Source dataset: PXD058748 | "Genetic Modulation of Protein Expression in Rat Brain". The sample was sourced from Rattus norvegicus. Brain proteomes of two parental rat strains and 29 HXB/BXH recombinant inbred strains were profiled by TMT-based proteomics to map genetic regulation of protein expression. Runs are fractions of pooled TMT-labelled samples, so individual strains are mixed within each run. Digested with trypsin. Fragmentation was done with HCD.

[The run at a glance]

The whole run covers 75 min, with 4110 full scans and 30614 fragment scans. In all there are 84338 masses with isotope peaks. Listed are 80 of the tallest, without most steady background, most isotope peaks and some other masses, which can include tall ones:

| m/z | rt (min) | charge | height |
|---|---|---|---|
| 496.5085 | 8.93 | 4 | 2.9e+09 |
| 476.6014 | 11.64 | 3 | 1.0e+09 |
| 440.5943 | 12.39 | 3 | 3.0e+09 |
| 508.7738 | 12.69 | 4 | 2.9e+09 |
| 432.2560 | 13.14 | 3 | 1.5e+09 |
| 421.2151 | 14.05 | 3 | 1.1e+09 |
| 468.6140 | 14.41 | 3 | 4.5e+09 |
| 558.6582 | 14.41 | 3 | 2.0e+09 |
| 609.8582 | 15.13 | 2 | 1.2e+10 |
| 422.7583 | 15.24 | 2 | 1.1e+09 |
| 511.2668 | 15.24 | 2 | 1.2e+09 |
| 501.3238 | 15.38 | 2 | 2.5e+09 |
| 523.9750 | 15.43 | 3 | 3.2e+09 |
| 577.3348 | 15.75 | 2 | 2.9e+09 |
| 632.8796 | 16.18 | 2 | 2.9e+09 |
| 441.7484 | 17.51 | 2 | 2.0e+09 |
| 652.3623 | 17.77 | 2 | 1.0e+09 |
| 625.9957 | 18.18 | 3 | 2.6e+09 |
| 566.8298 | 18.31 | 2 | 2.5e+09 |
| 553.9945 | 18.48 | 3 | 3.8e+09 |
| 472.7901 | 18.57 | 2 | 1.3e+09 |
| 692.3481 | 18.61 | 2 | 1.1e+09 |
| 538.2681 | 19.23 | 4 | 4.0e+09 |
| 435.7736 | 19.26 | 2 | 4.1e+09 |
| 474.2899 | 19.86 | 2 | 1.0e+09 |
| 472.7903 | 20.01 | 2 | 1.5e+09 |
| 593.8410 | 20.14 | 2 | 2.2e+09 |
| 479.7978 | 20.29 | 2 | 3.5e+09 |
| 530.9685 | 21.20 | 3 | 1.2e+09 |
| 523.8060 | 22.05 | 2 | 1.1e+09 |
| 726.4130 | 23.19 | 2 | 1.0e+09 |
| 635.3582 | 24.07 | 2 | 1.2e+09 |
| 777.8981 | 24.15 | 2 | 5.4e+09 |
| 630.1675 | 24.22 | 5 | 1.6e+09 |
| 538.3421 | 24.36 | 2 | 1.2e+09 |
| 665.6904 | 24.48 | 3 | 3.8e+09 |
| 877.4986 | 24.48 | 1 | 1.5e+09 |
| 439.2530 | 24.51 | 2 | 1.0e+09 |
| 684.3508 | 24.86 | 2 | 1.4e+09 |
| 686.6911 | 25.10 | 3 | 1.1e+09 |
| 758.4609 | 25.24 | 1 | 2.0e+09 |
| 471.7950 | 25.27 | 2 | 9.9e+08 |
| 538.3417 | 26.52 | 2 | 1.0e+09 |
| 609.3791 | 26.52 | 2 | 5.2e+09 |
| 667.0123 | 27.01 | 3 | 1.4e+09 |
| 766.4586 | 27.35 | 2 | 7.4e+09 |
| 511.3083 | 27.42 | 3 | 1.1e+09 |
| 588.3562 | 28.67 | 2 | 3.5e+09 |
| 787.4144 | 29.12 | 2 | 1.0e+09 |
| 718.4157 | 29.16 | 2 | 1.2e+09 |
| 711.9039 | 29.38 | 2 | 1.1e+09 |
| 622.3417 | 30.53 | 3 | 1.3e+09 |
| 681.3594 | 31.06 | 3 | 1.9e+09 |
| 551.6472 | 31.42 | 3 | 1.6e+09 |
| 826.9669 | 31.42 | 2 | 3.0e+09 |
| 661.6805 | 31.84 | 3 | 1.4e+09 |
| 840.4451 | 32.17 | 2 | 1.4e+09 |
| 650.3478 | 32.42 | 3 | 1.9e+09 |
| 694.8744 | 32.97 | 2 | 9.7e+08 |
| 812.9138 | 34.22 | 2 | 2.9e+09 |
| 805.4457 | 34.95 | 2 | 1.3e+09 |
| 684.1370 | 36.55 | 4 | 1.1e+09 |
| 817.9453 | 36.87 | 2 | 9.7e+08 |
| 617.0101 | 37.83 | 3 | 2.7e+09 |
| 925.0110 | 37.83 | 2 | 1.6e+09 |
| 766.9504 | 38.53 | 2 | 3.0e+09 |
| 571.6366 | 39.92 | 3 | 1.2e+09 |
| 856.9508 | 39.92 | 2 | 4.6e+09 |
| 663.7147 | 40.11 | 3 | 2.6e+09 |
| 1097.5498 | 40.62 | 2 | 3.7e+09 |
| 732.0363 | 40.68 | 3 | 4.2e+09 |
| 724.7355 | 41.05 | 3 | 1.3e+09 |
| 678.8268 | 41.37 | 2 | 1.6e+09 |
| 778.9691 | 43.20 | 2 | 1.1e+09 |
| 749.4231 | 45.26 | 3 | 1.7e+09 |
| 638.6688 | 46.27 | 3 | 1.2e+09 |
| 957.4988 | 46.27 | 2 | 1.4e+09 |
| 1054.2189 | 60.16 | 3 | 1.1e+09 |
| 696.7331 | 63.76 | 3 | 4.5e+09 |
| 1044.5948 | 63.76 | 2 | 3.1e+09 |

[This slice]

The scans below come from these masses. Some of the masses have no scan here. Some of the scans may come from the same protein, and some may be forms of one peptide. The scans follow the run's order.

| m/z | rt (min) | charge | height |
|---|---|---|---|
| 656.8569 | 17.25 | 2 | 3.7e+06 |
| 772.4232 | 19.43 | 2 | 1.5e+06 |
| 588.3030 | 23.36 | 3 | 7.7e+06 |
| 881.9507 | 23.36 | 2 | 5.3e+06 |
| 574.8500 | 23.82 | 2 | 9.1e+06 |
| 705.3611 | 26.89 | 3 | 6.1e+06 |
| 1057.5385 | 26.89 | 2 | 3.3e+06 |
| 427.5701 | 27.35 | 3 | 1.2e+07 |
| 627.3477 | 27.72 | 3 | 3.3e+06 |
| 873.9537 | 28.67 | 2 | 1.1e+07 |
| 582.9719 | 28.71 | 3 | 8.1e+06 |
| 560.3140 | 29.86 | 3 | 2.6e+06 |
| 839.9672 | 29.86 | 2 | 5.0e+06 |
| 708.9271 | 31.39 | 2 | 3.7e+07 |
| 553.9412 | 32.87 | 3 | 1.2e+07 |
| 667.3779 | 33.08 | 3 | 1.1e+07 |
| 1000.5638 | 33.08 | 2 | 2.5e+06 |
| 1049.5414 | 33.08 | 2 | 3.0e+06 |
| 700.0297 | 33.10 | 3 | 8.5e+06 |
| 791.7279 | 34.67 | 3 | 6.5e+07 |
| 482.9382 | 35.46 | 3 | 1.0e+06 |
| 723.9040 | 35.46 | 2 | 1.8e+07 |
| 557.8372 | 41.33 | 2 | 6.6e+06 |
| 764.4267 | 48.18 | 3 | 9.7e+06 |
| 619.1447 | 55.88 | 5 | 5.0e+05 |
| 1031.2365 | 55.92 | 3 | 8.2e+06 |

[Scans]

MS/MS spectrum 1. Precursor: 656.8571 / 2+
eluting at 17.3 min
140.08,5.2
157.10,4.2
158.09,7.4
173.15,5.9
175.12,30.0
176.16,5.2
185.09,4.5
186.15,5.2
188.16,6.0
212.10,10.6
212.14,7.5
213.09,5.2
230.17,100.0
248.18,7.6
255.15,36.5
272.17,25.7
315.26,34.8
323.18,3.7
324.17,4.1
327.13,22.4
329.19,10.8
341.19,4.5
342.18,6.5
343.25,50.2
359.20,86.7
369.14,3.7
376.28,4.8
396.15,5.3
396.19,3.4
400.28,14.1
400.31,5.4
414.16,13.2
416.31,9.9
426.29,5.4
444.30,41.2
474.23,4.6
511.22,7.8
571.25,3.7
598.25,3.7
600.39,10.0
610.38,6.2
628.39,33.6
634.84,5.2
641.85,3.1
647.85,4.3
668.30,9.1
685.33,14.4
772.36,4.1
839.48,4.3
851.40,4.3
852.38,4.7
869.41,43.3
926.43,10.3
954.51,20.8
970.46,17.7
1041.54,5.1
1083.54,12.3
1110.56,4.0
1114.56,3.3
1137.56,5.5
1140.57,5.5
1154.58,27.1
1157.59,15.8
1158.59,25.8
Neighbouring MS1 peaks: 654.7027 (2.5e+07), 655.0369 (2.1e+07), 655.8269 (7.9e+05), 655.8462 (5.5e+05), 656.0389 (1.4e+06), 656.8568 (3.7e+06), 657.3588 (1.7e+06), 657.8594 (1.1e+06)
Candidates, best first: {"[+229.1629]-LTPSPNDSPR": "almost certain"}
Protein: T-box brain transcription factor 1 (Tbr1, D4A6N8)
Peak labels: 175.12 y1, 272.17 y2, 359.20 y3, 474.23 y4, 685.33 y6, 772.36 y7, 869.41 y8, 970.46 y9, 343.25 b1, 444.30 b2, 628.39 b4, 839.48 b6, 954.51 b7, 1041.54 b8, 158.09 y1-17, 255.15 y2-17, 341.19 y3-18, 342.18 y3-17, 571.25 y5-17, 668.30 y6-17, 851.40 y8-18, 852.38 y8-17, 426.29 b2-18, 610.38 b4-18, 315.26 a1, 416.31 a2, 600.39 a4, 647.85 precursor-18^2, 157.10 int. PS-28, 185.09 int. PS, 212.10 int. PN, 327.13 int. PND, 396.19 int. PSPN, 414.16 int. SPND, 511.22 int. PSPND, 598.25 int. PSPNDS, 230.17 tag ion

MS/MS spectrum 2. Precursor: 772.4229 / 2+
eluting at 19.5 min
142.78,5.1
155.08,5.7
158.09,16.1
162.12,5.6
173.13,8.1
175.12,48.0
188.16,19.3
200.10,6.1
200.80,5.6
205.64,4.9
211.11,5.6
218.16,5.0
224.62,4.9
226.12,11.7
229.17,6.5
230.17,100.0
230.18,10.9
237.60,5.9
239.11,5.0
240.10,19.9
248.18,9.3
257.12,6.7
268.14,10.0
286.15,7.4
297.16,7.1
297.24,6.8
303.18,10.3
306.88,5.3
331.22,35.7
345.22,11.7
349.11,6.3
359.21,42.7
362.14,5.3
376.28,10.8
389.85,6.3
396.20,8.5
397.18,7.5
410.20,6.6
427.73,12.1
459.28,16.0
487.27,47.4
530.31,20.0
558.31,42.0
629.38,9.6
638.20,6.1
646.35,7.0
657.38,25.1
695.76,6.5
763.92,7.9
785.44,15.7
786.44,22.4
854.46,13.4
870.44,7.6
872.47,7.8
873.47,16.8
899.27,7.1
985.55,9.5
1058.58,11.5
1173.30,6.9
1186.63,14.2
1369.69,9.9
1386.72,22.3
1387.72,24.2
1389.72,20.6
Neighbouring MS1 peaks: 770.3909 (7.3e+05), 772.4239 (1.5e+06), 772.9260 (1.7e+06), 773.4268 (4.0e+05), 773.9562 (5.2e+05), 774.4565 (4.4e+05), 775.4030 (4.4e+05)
Candidates, best first: {"[+229.1629]-EQAVQSLQQQR": "almost certain"}
Protein: Early endosome antigen 1 (Eea1, A0A8I6AIN6)
Peak labels: 175.12 y1, 303.18 y2, 359.21 b1, 487.27 b2, 558.31 b3, 657.38 b4, 785.44 b5, 872.47 b6, 985.55 b7, 158.09 y1-17, 286.15 y2-17, 870.44 y7-17, 854.46 b6-18, 331.22 a1, 459.28 a2, 530.31 a3, 629.38 a4, 200.10 int. QA, 257.12 int. QQ, 230.17 tag ion

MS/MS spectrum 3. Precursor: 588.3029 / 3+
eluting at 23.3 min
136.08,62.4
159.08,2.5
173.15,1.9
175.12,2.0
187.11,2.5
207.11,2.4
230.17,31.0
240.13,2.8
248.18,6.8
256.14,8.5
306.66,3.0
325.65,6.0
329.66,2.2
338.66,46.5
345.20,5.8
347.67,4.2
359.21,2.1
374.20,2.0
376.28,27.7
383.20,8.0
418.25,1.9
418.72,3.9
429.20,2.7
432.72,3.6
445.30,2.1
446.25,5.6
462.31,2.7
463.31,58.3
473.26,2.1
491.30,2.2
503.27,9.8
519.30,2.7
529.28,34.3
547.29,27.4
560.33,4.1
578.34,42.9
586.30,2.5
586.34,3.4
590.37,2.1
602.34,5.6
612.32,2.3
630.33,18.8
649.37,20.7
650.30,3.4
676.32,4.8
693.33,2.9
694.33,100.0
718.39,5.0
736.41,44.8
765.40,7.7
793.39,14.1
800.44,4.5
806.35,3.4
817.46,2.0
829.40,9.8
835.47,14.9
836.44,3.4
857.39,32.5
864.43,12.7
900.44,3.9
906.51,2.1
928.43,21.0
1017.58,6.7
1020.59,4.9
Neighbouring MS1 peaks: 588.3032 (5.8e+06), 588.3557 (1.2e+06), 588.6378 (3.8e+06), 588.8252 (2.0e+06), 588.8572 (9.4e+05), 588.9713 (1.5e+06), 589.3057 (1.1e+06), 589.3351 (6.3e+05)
Candidates, best first: {"[+229.1629]-DTTM[+15.9949]YAVSADSK[+229.1629]": "almost certain"}
Protein: Mitochondrial-processing peptidase subunit alpha (Pmpca, P20069)
Peak labels: 376.28 y1, 463.31 y2, 578.34 y3, 649.37 y4, 736.41 y5, 835.47 y6, 906.51 y7, 345.20 b1, 446.25 b2, 547.29 b3, 694.33 b4, 857.39 b5, 928.43 b6, 445.30 y2-18, 560.33 y3-18, 718.39 y5-18, 817.46 y6-18, 529.28 b3-18, 630.33 b4-64, 676.32 b4-18, 793.39 b5-64, 864.43 b6-64, 418.25 a2, 519.30 a3, 829.40 a5, 900.44 a6, 159.08 int. SA, 187.11 int. VS, 136.08 immonium Y, 230.17 tag ion

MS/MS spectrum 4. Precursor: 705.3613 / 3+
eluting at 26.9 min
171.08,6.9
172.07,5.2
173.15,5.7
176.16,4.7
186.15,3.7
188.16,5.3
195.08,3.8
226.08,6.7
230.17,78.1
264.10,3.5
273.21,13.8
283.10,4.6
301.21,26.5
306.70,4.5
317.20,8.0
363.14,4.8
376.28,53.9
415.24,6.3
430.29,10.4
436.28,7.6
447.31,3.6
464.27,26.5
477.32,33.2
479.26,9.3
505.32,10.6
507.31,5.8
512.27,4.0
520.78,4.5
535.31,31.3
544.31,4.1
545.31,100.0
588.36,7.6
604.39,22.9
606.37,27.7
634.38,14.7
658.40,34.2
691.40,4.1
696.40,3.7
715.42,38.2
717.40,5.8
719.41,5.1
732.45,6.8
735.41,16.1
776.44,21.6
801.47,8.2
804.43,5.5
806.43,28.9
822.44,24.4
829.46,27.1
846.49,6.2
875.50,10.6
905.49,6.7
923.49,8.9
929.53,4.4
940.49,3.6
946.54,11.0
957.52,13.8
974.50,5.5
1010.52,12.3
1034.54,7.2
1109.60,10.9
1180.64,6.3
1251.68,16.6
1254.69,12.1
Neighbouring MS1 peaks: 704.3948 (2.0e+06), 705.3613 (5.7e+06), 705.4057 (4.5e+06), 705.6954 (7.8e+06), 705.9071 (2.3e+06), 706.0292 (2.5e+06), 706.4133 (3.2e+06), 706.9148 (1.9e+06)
Candidates, best first: {"[+229.1629]-SLDIGNQM[+15.9949]STSEETK[+229.1629]": "almost certain"}
Protein: SCY1-like protein 2 (Scyl2, A0A0G2JVC2)
Peak labels: 376.28 y1, 477.32 y2, 606.37 y3, 735.41 y4, 822.44 y5, 923.49 y6, 1010.52 y7, 317.20 b1, 430.29 b2, 545.31 b3, 658.40 b4, 715.42 b5, 829.46 b6, 957.52 b7, 588.36 y3-18, 717.40 y4-18, 804.43 y5-18, 940.49 b7-17, 801.47 a6, 929.53 a7, 172.07 int. GN, 230.17 tag ion
Likely interfering peptide: [+229.1629]-AYAVGDVEK[+229.1629], charge 2, m/z 705.41; its peaks: 464.27 b2, 505.32 y2, 535.31 b3, 604.39 y3, 634.38 b4, 691.40 b5, 719.41 y4, 776.44 y5, 806.43 b6, 875.50 y6, 905.49 b7, 946.54 y7, 1034.54 b8, 1109.60 y8

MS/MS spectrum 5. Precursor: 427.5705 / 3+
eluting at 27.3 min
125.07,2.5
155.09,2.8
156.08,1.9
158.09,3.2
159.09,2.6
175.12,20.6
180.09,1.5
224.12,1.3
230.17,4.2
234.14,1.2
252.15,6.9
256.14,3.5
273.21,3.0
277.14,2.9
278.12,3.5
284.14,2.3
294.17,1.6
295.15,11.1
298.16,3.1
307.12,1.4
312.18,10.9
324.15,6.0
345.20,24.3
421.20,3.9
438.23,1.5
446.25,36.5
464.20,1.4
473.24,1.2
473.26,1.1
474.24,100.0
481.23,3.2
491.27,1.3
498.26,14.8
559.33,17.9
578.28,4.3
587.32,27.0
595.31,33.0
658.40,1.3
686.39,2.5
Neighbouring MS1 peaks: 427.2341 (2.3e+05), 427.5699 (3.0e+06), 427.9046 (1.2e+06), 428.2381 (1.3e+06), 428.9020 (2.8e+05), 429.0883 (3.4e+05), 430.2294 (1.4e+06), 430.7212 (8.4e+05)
Candidates, best first: {"[+229.1629]-DEIVPWHR": "almost certain"}
Protein: Palmitoyl-protein thioesterase ABHD10, mitochondrial (Abhd10, Q5I0K5)
Peak labels: 175.12 y1, 312.18 y2, 498.26 y3, 595.31 y4, 298.16 y4^2, 345.20 b1, 474.24 b2, 587.32 b3, 686.39 b4, 158.09 y1-17, 294.17 y2-18, 295.15 y2-17, 481.23 y3-17, 578.28 y4-17, 446.25 a2, 559.33 a3, 658.40 a4, 256.14 int. PW-28, 284.14 int. PW, 324.15 int. WH, 421.20 int. PWH, 159.09 immonium W, 230.17 tag ion

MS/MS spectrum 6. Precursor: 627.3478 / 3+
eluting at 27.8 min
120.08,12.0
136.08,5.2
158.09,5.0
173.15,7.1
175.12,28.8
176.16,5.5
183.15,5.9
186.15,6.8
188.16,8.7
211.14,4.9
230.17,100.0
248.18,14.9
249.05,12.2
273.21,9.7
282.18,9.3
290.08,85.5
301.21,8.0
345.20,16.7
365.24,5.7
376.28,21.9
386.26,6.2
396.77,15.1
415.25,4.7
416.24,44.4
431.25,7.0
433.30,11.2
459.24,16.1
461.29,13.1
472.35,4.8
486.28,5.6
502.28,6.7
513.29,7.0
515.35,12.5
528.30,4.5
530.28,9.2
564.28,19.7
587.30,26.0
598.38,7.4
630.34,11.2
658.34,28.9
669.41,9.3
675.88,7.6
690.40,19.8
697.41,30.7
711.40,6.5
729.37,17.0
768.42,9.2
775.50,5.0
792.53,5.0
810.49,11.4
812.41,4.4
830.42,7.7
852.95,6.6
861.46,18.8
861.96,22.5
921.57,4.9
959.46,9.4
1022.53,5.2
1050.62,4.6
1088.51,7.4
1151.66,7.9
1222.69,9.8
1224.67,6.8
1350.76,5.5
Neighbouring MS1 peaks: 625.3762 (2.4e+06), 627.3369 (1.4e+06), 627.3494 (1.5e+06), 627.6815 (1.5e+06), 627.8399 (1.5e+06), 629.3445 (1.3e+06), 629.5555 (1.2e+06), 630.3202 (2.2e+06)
Candidates, best first: {"[+229.1629]-DNAGAATEEFIK[+229.1629]R": "almost certain"}
Protein: Fructose-bisphosphate aldolase C (Aldoc, P09117)
Peak labels: 175.12 y1, 792.53 y4, 396.77 y4^2, 921.57 y5, 461.29 y5^2, 1050.62 y6, 1151.66 y7, 1222.69 y8, 1350.76 y10, 675.88 y10^2, 711.40 y11^2, 768.42 y12^2, 345.20 b1, 459.24 b2, 530.28 b3, 587.30 b4, 658.34 b5, 729.37 b6, 830.42 b7, 959.46 b8, 1088.51 b9, 158.09 y1-17, 515.35 y2-17, 775.50 y4-17, 812.41 b7-18, 431.25 a2, 502.28 a3, 630.34 a5, 120.08 immonium F, 230.17 tag ion

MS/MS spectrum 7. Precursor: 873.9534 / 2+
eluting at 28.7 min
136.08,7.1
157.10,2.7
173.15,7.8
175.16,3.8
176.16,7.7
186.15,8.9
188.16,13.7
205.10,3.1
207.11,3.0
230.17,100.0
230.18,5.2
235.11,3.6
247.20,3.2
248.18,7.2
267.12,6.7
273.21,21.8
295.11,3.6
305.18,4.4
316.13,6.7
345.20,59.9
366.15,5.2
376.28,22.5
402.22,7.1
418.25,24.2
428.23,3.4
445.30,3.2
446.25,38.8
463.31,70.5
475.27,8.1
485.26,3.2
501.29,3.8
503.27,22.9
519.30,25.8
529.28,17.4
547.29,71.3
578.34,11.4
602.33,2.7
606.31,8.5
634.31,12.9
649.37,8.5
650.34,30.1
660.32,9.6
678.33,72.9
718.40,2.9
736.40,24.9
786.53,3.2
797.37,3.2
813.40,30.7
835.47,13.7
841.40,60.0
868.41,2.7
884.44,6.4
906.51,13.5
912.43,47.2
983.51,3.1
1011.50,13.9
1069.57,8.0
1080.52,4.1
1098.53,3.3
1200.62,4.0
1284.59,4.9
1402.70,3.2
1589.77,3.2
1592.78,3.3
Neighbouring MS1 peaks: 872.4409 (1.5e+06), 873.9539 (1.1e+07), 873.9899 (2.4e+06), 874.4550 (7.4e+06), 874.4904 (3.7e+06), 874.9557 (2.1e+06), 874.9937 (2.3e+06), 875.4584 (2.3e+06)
Relative to scan 3, the neutral mass is about 15.99 Da lighter. Recurring here: that scan's b3, y1, y2, y3, y4, y5, y6 and y7. Shifted by that mass: scan 3's b4 to 678.33, b5 to 841.40, b6 to 912.43.
Candidates, best first: {"[+229.1629]-DTTMYAVSADSK[+229.1629]": "almost certain"}
Protein: Mitochondrial-processing peptidase subunit alpha (Pmpca, P20069)
Peak labels: 376.28 y1, 463.31 y2, 578.34 y3, 649.37 y4, 736.40 y5, 835.47 y6, 906.51 y7, 1069.57 y8, 1200.62 y9, 1402.70 y11, 345.20 b1, 446.25 b2, 547.29 b3, 678.33 b4, 841.40 b5, 912.43 b6, 1011.50 b7, 1098.53 b8, 1284.59 b10, 445.30 y2-18, 718.40 y5-18, 428.23 b2-18, 529.28 b3-18, 660.32 b4-18, 1080.52 b8-18, 418.25 a2, 519.30 a3, 650.34 a4, 813.40 a5, 884.44 a6, 983.51 a7, 207.11 int. YA-28, 235.11 int. YA, 267.12 int. MY-28, 295.11 int. MY, 366.15 int. MYA, 136.08 immonium Y, 230.17 tag ion

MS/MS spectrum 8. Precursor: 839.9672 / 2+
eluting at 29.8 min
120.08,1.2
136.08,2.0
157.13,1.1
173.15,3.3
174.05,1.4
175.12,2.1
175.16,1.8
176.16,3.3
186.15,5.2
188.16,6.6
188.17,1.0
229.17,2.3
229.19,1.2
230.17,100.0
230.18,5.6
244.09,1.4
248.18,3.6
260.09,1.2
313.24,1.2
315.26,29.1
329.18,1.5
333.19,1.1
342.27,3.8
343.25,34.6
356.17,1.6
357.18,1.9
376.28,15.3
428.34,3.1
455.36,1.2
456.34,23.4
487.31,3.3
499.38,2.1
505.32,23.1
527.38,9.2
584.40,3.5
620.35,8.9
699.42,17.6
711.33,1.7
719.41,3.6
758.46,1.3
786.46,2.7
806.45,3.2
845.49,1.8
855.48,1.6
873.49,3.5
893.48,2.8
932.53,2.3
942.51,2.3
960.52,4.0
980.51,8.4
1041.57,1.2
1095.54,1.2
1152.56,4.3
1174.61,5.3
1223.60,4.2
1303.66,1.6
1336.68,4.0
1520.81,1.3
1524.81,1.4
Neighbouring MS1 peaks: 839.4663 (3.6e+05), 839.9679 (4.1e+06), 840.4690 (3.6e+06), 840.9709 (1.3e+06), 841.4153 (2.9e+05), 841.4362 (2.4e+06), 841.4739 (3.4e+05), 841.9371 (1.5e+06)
Candidates, best first: {"[+229.1629]-ILAGDSSSVDEK[+229.1629]": "almost certain"}
Protein: Protein unc-13 homolog C (Unc13c, Q62770)
Peak labels: 376.28 y1, 505.32 y2, 620.35 y3, 719.41 y4, 806.45 y5, 893.48 y6, 980.51 y7, 1095.54 y8, 1152.56 y9, 1223.60 y10, 1336.68 y11, 343.25 b1, 456.34 b2, 527.38 b3, 584.40 b4, 699.42 b5, 786.46 b6, 873.49 b7, 960.52 b8, 1174.61 b10, 1303.66 b11, 487.31 y2-18, 855.48 b7-18, 942.51 b8-18, 1041.57 b9-18, 315.26 a1, 428.34 a2, 499.38 a3, 758.46 a6, 845.49 a7, 932.53 a8, 244.09 int. AGD, 260.09 int. GDS, 357.18 int. LAGD, 230.17 tag ion

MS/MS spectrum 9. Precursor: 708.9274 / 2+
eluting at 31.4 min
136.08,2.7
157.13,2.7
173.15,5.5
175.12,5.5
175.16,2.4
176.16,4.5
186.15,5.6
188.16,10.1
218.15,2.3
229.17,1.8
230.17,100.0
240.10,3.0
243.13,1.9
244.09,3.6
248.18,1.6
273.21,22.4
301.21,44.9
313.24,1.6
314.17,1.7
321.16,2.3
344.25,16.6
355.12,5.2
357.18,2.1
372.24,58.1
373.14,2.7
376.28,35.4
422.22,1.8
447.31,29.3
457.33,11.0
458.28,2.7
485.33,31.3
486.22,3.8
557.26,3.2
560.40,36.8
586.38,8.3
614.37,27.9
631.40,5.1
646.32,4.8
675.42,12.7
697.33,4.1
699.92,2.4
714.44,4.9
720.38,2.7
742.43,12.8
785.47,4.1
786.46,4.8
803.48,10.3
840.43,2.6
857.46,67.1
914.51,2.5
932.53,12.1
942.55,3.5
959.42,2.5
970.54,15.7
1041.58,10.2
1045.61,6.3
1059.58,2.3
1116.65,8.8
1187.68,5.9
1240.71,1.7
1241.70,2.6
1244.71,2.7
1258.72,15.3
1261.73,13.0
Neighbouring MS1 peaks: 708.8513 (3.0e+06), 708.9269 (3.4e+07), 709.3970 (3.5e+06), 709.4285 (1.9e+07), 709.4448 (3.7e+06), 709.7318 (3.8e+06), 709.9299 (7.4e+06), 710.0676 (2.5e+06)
Candidates, best first: {"[+229.1629]-AALEQDLAK[+229.1629]": "almost certain"}
Protein: Early endosome antigen 1 (Eea1, A0A8I6AIN6)
Peak labels: 376.28 y1, 447.31 y2, 560.40 y3, 675.42 y4, 803.48 y5, 932.53 y6, 1045.61 y7, 1116.65 y8, 301.21 b1, 372.24 b2, 485.33 b3, 614.37 b4, 742.43 b5, 857.46 b6, 970.54 b7, 1041.58 b8, 785.47 y5-18, 786.46 y5-17, 914.51 y6-18, 840.43 b6-17, 273.21 a1, 344.25 a2, 457.33 a3, 586.38 a4, 714.44 a5, 942.55 a7, 699.92 precursor-18^2, 243.13 int. LE, 244.09 int. QD, 314.17 int. ALE, 355.12 int. EQD-18, 357.18 int. QDL, 373.14 int. EQD, 486.22 int. LEQD, 230.17 tag ion

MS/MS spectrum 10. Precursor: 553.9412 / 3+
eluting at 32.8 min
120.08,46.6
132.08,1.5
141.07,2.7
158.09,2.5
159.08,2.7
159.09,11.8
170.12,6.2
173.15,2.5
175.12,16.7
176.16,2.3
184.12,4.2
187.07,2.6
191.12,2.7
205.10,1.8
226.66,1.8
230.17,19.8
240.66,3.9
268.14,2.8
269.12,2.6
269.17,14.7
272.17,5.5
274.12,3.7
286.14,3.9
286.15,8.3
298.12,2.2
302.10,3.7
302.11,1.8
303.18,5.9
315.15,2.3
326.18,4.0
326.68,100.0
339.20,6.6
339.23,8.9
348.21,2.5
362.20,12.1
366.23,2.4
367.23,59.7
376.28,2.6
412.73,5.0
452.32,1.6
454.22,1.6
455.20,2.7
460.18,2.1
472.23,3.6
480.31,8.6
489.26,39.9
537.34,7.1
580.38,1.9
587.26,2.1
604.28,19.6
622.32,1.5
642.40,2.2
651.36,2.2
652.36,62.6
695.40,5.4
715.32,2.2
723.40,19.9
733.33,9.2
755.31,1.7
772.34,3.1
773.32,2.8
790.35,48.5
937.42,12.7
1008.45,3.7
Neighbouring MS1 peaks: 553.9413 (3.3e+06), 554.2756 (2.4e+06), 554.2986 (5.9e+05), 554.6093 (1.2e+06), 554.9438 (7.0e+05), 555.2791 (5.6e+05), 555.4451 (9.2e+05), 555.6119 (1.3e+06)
Candidates, best first: {"[+229.1629]-HLGDAFGEDWQR": "almost certain"}
Protein: SHC-transforming protein 3 (Shc3, O70143)
Peak labels: 175.12 y1, 303.18 y2, 489.26 y3, 604.28 y4, 733.33 y5, 790.35 y6, 937.42 y7, 1008.45 y8, 367.23 b1, 184.12 b1^2, 480.31 b2, 240.66 b2^2, 537.34 b3, 269.17 b3^2, 652.36 b4, 326.68 b4^2, 723.40 b5, 362.20 b5^2, 158.09 y1-17, 286.15 y2-17, 472.23 y3-17, 587.26 y4-17, 715.32 y5-18, 772.34 y6-18, 773.32 y6-17, 339.23 a1, 452.32 a2, 695.40 a5, 159.08 int. DA-28, 187.07 int. DA, 205.10 int. FG, 274.12 int. DW-28, 286.14 int. LGD, 302.10 int. GED, 302.11 int. DW, 315.15 int. WQ, 120.08 immonium F, 159.09 immonium W, 230.17 tag ion

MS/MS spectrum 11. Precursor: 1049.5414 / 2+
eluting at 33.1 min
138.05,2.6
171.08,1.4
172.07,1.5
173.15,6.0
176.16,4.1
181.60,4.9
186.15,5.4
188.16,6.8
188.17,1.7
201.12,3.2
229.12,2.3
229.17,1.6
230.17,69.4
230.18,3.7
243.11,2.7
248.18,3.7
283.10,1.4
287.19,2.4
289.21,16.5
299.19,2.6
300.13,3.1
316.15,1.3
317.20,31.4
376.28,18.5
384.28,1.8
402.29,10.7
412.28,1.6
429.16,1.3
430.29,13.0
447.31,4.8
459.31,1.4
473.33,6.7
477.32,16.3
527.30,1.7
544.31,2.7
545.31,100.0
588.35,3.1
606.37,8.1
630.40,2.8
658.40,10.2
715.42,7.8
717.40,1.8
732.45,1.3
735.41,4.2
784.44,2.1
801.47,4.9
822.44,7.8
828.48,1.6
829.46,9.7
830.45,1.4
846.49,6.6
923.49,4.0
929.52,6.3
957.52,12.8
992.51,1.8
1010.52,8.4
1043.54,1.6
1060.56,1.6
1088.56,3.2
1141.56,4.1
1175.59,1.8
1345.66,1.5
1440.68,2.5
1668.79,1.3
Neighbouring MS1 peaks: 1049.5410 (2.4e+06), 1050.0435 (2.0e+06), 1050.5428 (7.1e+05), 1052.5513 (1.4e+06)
Relative to scan 4, this peptide measures about 15.99 Da lighter. Recurring here: that scan's b7, y1, y2, y3, y4, y5, y6 and y7.
Candidates, best first: {"[+229.1629]-SLDIGNQMSTSEETK[+229.1629]": "almost certain"}
Protein: SCY1-like protein 2 (Scyl2, A0A0G2JVC2)
Peak labels: 376.28 y1, 477.32 y2, 606.37 y3, 735.41 y4, 822.44 y5, 923.49 y6, 1010.52 y7, 1141.56 y8, 1440.68 y11, 1668.79 y13, 317.20 b1, 430.29 b2, 545.31 b3, 658.40 b4, 715.42 b5, 829.46 b6, 957.52 b7, 1088.56 b8, 1175.59 b9, 459.31 y2-18, 588.35 y3-18, 717.40 y4-18, 992.51 y7-18, 412.28 b2-18, 527.30 b3-18, 1345.66 b11-18, 289.21 a1, 402.29 a2, 630.40 a4, 801.47 a6, 929.52 a7, 1060.56 a8, 172.07 int. GN, 201.12 int. LD-28, 229.12 int. LD, 243.11 int. NQ, 300.13 int. GNQ, 230.17 tag ion

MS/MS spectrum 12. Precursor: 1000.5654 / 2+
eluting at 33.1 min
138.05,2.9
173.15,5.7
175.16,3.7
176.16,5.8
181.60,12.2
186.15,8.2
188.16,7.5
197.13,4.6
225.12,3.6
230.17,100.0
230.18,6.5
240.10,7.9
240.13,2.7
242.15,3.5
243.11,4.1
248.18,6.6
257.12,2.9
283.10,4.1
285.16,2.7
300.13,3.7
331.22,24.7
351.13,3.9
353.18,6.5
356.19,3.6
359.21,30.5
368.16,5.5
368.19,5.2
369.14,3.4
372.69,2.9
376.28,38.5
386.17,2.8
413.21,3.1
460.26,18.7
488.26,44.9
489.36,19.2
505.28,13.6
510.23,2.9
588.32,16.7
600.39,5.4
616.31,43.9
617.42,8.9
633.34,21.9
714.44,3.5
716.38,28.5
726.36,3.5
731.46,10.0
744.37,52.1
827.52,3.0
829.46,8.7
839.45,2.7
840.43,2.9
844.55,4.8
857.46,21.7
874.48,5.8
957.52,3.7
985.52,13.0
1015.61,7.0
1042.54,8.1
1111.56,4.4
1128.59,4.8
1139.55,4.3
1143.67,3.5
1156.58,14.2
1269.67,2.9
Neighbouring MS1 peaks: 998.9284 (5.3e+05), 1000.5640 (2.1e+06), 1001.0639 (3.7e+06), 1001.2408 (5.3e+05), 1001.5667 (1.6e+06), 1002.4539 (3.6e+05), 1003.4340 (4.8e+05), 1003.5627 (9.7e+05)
Candidates, best first: {"[+229.1629]-EEQQLQGNINQLK[+229.1629]": "almost certain"}
Protein: Early endosome antigen 1 (Eea1, A0A8I6AIN6)
Peak labels: 376.28 y1, 489.36 y2, 617.42 y3, 731.46 y4, 844.55 y5, 1015.61 y7, 1143.67 y8, 359.21 b1, 488.26 b2, 616.31 b3, 744.37 b4, 857.46 b5, 985.52 b6, 1042.54 b7, 1156.58 b8, 1269.67 b9, 600.39 y3-17, 714.44 y4-17, 827.52 y5-17, 726.36 b4-18, 839.45 b5-18, 840.43 b5-17, 1139.55 b8-17, 331.22 a1, 460.26 a2, 588.32 a3, 716.38 a4, 829.46 a5, 957.52 a6, 1128.59 a8, 242.15 int. QL, 243.11 int. NQ, 257.12 int. QQ, 285.16 int. GNI, 300.13 int. QGN, 356.19 int. INQ, 368.16 int. EQQ-18, 386.17 int. EQQ, 413.21 int. LQGN, 230.17 tag ion

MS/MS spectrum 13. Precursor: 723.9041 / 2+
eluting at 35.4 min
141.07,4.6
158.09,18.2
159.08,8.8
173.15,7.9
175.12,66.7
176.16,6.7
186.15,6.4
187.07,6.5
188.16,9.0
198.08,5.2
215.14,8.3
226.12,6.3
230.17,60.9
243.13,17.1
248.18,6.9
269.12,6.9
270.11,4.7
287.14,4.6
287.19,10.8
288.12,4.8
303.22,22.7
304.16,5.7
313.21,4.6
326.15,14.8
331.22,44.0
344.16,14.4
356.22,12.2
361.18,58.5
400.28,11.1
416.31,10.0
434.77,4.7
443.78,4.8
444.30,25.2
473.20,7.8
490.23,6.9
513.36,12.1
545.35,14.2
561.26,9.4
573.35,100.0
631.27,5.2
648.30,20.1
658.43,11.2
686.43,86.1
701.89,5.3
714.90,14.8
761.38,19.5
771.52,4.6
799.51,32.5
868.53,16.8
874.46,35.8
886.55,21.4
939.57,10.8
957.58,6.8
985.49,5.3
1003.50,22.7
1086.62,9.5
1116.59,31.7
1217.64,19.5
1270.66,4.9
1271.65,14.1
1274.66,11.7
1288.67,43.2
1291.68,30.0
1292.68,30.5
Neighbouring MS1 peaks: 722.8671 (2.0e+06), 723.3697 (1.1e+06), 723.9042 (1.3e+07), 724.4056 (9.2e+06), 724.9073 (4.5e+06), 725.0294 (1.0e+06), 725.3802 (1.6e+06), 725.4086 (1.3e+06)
Candidates, best first: {"[+229.1629]-TLELISAEGER": "almost certain"}
Protein: Nucleoporin 214 (Nup214, A0ABK0L6T4)
Peak labels: 175.12 y1, 304.16 y2, 361.18 y3, 490.23 y4, 561.26 y5, 648.30 y6, 761.38 y7, 874.46 y8, 1003.50 y9, 1116.59 y10, 331.22 b1, 444.30 b2, 573.35 b3, 686.43 b4, 799.51 b5, 886.55 b6, 957.58 b7, 1086.62 b8, 158.09 y1-17, 287.14 y2-17, 344.16 y3-17, 473.20 y4-17, 631.27 y6-17, 985.49 y9-18, 868.53 b6-18, 939.57 b7-18, 303.22 a1, 416.31 a2, 545.35 a3, 658.43 a4, 771.52 a5, 714.90 precursor-18^2, 141.07 int. SA-18, 159.08 int. SA, 187.07 int. EG, 215.14 int. LE-28, 243.13 int. LE, 270.11 int. SAE-18, 288.12 int. SAE, 356.22 int. LEL, 230.17 tag ion

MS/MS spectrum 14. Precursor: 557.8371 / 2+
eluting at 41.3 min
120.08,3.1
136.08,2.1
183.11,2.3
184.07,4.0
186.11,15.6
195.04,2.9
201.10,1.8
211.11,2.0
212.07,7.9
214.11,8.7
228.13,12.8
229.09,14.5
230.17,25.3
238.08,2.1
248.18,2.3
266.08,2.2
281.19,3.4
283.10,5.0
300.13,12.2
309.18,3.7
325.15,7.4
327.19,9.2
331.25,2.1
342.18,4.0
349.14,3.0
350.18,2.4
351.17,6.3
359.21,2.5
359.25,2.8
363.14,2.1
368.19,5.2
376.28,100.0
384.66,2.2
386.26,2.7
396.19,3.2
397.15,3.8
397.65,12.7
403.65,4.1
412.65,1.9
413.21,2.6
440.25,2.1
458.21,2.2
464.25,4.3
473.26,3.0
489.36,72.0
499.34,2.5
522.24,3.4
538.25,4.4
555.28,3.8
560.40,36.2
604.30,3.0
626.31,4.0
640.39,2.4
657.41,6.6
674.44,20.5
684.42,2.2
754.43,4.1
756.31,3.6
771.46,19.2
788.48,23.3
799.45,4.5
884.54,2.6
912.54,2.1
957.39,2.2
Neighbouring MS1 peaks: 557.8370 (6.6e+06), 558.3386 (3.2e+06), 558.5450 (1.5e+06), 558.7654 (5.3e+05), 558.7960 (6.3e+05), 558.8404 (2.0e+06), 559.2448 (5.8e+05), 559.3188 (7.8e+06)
Candidates, best first: {"[+42.0106]-NVLADALK[+229.1629]": "highly likely"}
Protein: Small ribosomal subunit protein uS8 (Rps15a, P62246)
Peak labels: 376.28 y1, 489.36 y2, 560.40 y3, 440.25 b4, 555.28 b5, 626.31 b6, 359.25 y1-17, 657.41 y4-18, 538.25 b5-17, 228.13 a2, 230.17 tag ion

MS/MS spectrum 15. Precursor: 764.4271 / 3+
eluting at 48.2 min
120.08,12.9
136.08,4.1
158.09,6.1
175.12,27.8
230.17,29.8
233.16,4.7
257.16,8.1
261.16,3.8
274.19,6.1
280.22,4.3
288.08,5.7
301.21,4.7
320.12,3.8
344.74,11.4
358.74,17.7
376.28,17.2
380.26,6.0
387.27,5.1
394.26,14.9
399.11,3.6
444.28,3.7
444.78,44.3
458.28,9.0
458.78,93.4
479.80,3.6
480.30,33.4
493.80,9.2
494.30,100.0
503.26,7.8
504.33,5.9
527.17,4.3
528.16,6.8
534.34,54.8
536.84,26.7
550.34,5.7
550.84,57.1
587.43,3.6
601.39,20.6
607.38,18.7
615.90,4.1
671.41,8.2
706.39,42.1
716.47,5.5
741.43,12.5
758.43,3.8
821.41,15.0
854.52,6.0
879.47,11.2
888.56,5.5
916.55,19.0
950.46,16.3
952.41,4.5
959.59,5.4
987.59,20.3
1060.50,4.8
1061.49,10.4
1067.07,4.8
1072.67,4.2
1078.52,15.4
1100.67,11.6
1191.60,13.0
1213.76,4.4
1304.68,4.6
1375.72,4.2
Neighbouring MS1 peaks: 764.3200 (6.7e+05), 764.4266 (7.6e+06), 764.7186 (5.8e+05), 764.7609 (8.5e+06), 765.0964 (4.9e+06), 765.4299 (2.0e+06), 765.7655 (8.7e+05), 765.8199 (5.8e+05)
Candidates, best first: {"[+229.1629]-K[+229.1629]EAEALLQEDGDFLVR": "almost certain"}
Protein: SHC-transforming protein 3 (Shc3, O70143)
Peak labels: 175.12 y1, 274.19 y2, 387.27 y3, 534.34 y4, 706.39 y6, 821.41 y7, 950.46 y8, 1078.52 y9, 1191.60 y10, 1304.68 y11, 1375.72 y12, 587.43 b1, 716.47 b2, 358.74 b2^2, 394.26 b3^2, 916.55 b4, 458.78 b4^2, 987.59 b5, 494.30 b5^2, 1100.67 b6, 550.84 b6^2, 1213.76 b7, 607.38 b7^2, 671.41 b8^2, 879.47 b12^2, 158.09 y1-17, 257.16 y2-17, 1060.50 y9-18, 1061.49 y9-17, 888.56 a4, 959.59 a5, 1072.67 a6, 758.43 precursor-18^3, 233.16 int. FL-28, 261.16 int. FL, 288.08 int. DGD, 320.12 int. GDF, 120.08 immonium F, 230.17 tag ion

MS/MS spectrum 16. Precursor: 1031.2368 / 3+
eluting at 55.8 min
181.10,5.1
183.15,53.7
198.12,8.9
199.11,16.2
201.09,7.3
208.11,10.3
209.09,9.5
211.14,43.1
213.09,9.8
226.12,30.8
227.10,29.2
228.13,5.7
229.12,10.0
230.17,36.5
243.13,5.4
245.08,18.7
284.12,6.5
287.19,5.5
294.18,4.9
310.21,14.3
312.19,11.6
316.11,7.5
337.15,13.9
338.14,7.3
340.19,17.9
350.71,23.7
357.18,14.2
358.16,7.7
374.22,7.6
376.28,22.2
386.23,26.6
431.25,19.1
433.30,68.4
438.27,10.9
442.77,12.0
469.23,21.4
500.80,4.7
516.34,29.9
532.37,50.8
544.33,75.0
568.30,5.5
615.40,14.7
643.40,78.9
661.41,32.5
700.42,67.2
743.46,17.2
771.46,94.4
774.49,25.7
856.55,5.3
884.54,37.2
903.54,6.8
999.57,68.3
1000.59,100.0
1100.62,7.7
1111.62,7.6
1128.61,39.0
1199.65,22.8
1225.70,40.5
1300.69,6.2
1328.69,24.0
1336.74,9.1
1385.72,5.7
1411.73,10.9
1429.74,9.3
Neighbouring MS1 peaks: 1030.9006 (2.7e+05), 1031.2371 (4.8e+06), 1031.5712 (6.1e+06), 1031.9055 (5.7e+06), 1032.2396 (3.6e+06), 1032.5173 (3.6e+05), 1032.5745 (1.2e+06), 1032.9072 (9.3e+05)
Candidates, best first: {"[+229.1629]-GSGLVGALDEAETPLVQPQPELEVGK[+229.1629]": "almost certain"}
Protein: Voltage-dependent R-type calcium channel subunit alpha-1E (Cacna1e, Q07652)
Peak labels: 376.28 y1, 433.30 y2, 532.37 y3, 661.41 y4, 774.49 y5, 903.54 y6, 1000.59 y7, 500.80 y7^2, 1225.70 y9, 287.19 b1, 374.22 b2, 431.25 b3, 544.33 b4, 643.40 b5, 700.42 b6, 771.46 b7, 884.54 b8, 999.57 b9, 1128.61 b10, 1199.65 b11, 1328.69 b12, 1429.74 b13, 1111.62 y8-17, 1336.74 y10-17, 1411.73 b13-18, 516.34 a4, 615.40 a5, 743.46 a7, 856.55 a8, 1100.62 a10, 1300.69 a12, 181.10 int. TP-18, 183.15 int. PL-28, 198.12 int. QP-28, 199.11 int. TP, 201.09 int. EA, 209.09 int. PE-18, 211.14 int. PL, 226.12 int. QP, 227.10 int. PE, 228.13 int. VQ, 229.12 int. LD, 243.13 int. EL, 245.08 int. DE, 294.18 int. TPL-18, 310.21 int. PLV, 312.19 int. TPL, 316.11 int. DEA, 340.19 int. PEL, 357.18 int. GALD, 358.16 int. LDE, 438.27 int. PLVQ, 469.23 int. PELE, 568.30 int. PELEV, 230.17 tag ion

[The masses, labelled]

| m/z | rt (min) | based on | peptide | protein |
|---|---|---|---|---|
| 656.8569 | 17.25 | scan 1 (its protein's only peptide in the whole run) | [+229.1629]-LTPSPNDSPR | Tbr1 (rests on one peptide) |
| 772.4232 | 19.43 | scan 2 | [+229.1629]-EQAVQSLQQQR | Eea1 |
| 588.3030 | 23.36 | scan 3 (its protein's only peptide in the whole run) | [+229.1629]-DTTM[+15.9949]YAVSADSK[+229.1629] | Pmpca (rests on one peptide) |
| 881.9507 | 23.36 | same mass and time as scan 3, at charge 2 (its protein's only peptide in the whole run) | [+229.1629]-DTTM[+15.9949]YAVSADSK[+229.1629] | Pmpca (rests on one peptide) |
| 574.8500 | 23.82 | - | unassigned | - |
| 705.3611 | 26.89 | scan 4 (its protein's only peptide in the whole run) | [+229.1629]-SLDIGNQM[+15.9949]STSEETK[+229.1629] | Scyl2 (rests on one peptide) |
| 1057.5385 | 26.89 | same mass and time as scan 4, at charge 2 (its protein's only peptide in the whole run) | [+229.1629]-SLDIGNQM[+15.9949]STSEETK[+229.1629] | Scyl2 (rests on one peptide) |
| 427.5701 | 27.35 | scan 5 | [+229.1629]-DEIVPWHR | Abhd10 |
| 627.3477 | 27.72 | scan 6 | [+229.1629]-DNAGAATEEFIK[+229.1629]R | Aldoc |
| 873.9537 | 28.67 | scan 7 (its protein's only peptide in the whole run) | [+229.1629]-DTTMYAVSADSK[+229.1629] | Pmpca (rests on one peptide) |
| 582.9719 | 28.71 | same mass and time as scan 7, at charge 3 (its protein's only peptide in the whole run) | [+229.1629]-DTTMYAVSADSK[+229.1629] | Pmpca (rests on one peptide) |
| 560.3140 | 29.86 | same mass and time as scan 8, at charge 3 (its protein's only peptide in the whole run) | [+229.1629]-ILAGDSSSVDEK[+229.1629] | Unc13c (rests on one peptide) |
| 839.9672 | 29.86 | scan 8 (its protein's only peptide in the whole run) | [+229.1629]-ILAGDSSSVDEK[+229.1629] | Unc13c (rests on one peptide) |
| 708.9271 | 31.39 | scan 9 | [+229.1629]-AALEQDLAK[+229.1629] | Eea1 |
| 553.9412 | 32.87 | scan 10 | [+229.1629]-HLGDAFGEDWQR | Shc3 |
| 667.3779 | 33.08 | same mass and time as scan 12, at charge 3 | [+229.1629]-EEQQLQGNINQLK[+229.1629] | Eea1 |
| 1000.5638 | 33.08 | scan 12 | [+229.1629]-EEQQLQGNINQLK[+229.1629] | Eea1 |
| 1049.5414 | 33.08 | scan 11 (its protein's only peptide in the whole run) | [+229.1629]-SLDIGNQMSTSEETK[+229.1629] | Scyl2 (rests on one peptide) |
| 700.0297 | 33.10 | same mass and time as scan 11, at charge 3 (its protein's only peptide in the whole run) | [+229.1629]-SLDIGNQMSTSEETK[+229.1629] | Scyl2 (rests on one peptide) |
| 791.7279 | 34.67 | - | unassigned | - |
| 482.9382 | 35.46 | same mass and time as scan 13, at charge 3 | [+229.1629]-TLELISAEGER | Nup214 |
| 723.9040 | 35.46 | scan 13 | [+229.1629]-TLELISAEGER | Nup214 |
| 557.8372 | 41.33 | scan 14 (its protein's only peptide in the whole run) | [+42.0106]-NVLADALK[+229.1629] | Rps15a (rests on one peptide) |
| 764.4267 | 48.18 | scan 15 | [+229.1629]-K[+229.1629]EAEALLQEDGDFLVR | Shc3 |
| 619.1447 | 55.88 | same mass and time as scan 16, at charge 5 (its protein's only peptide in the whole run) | [+229.1629]-GSGLVGALDEAETPLVQPQPELEVGK[+229.1629] | Cacna1e (rests on one peptide) |
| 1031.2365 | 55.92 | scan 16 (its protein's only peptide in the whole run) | [+229.1629]-GSGLVGALDEAETPLVQPQPELEVGK[+229.1629] | Cacna1e (rests on one peptide) |

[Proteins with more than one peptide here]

- Scans 2, 9 and 12: 3 peptides of Early endosome antigen 1 (Eea1, A0A8I6AIN6). These scans cover residues 894-904, 1100-1112 and 1232-1240 of its 1558 residues.
- Scans 10 and 15: 2 peptides of SHC-transforming protein 3 (Shc3, O70143). These scans cover residues 384-395 and 507-522 of its 594 residues.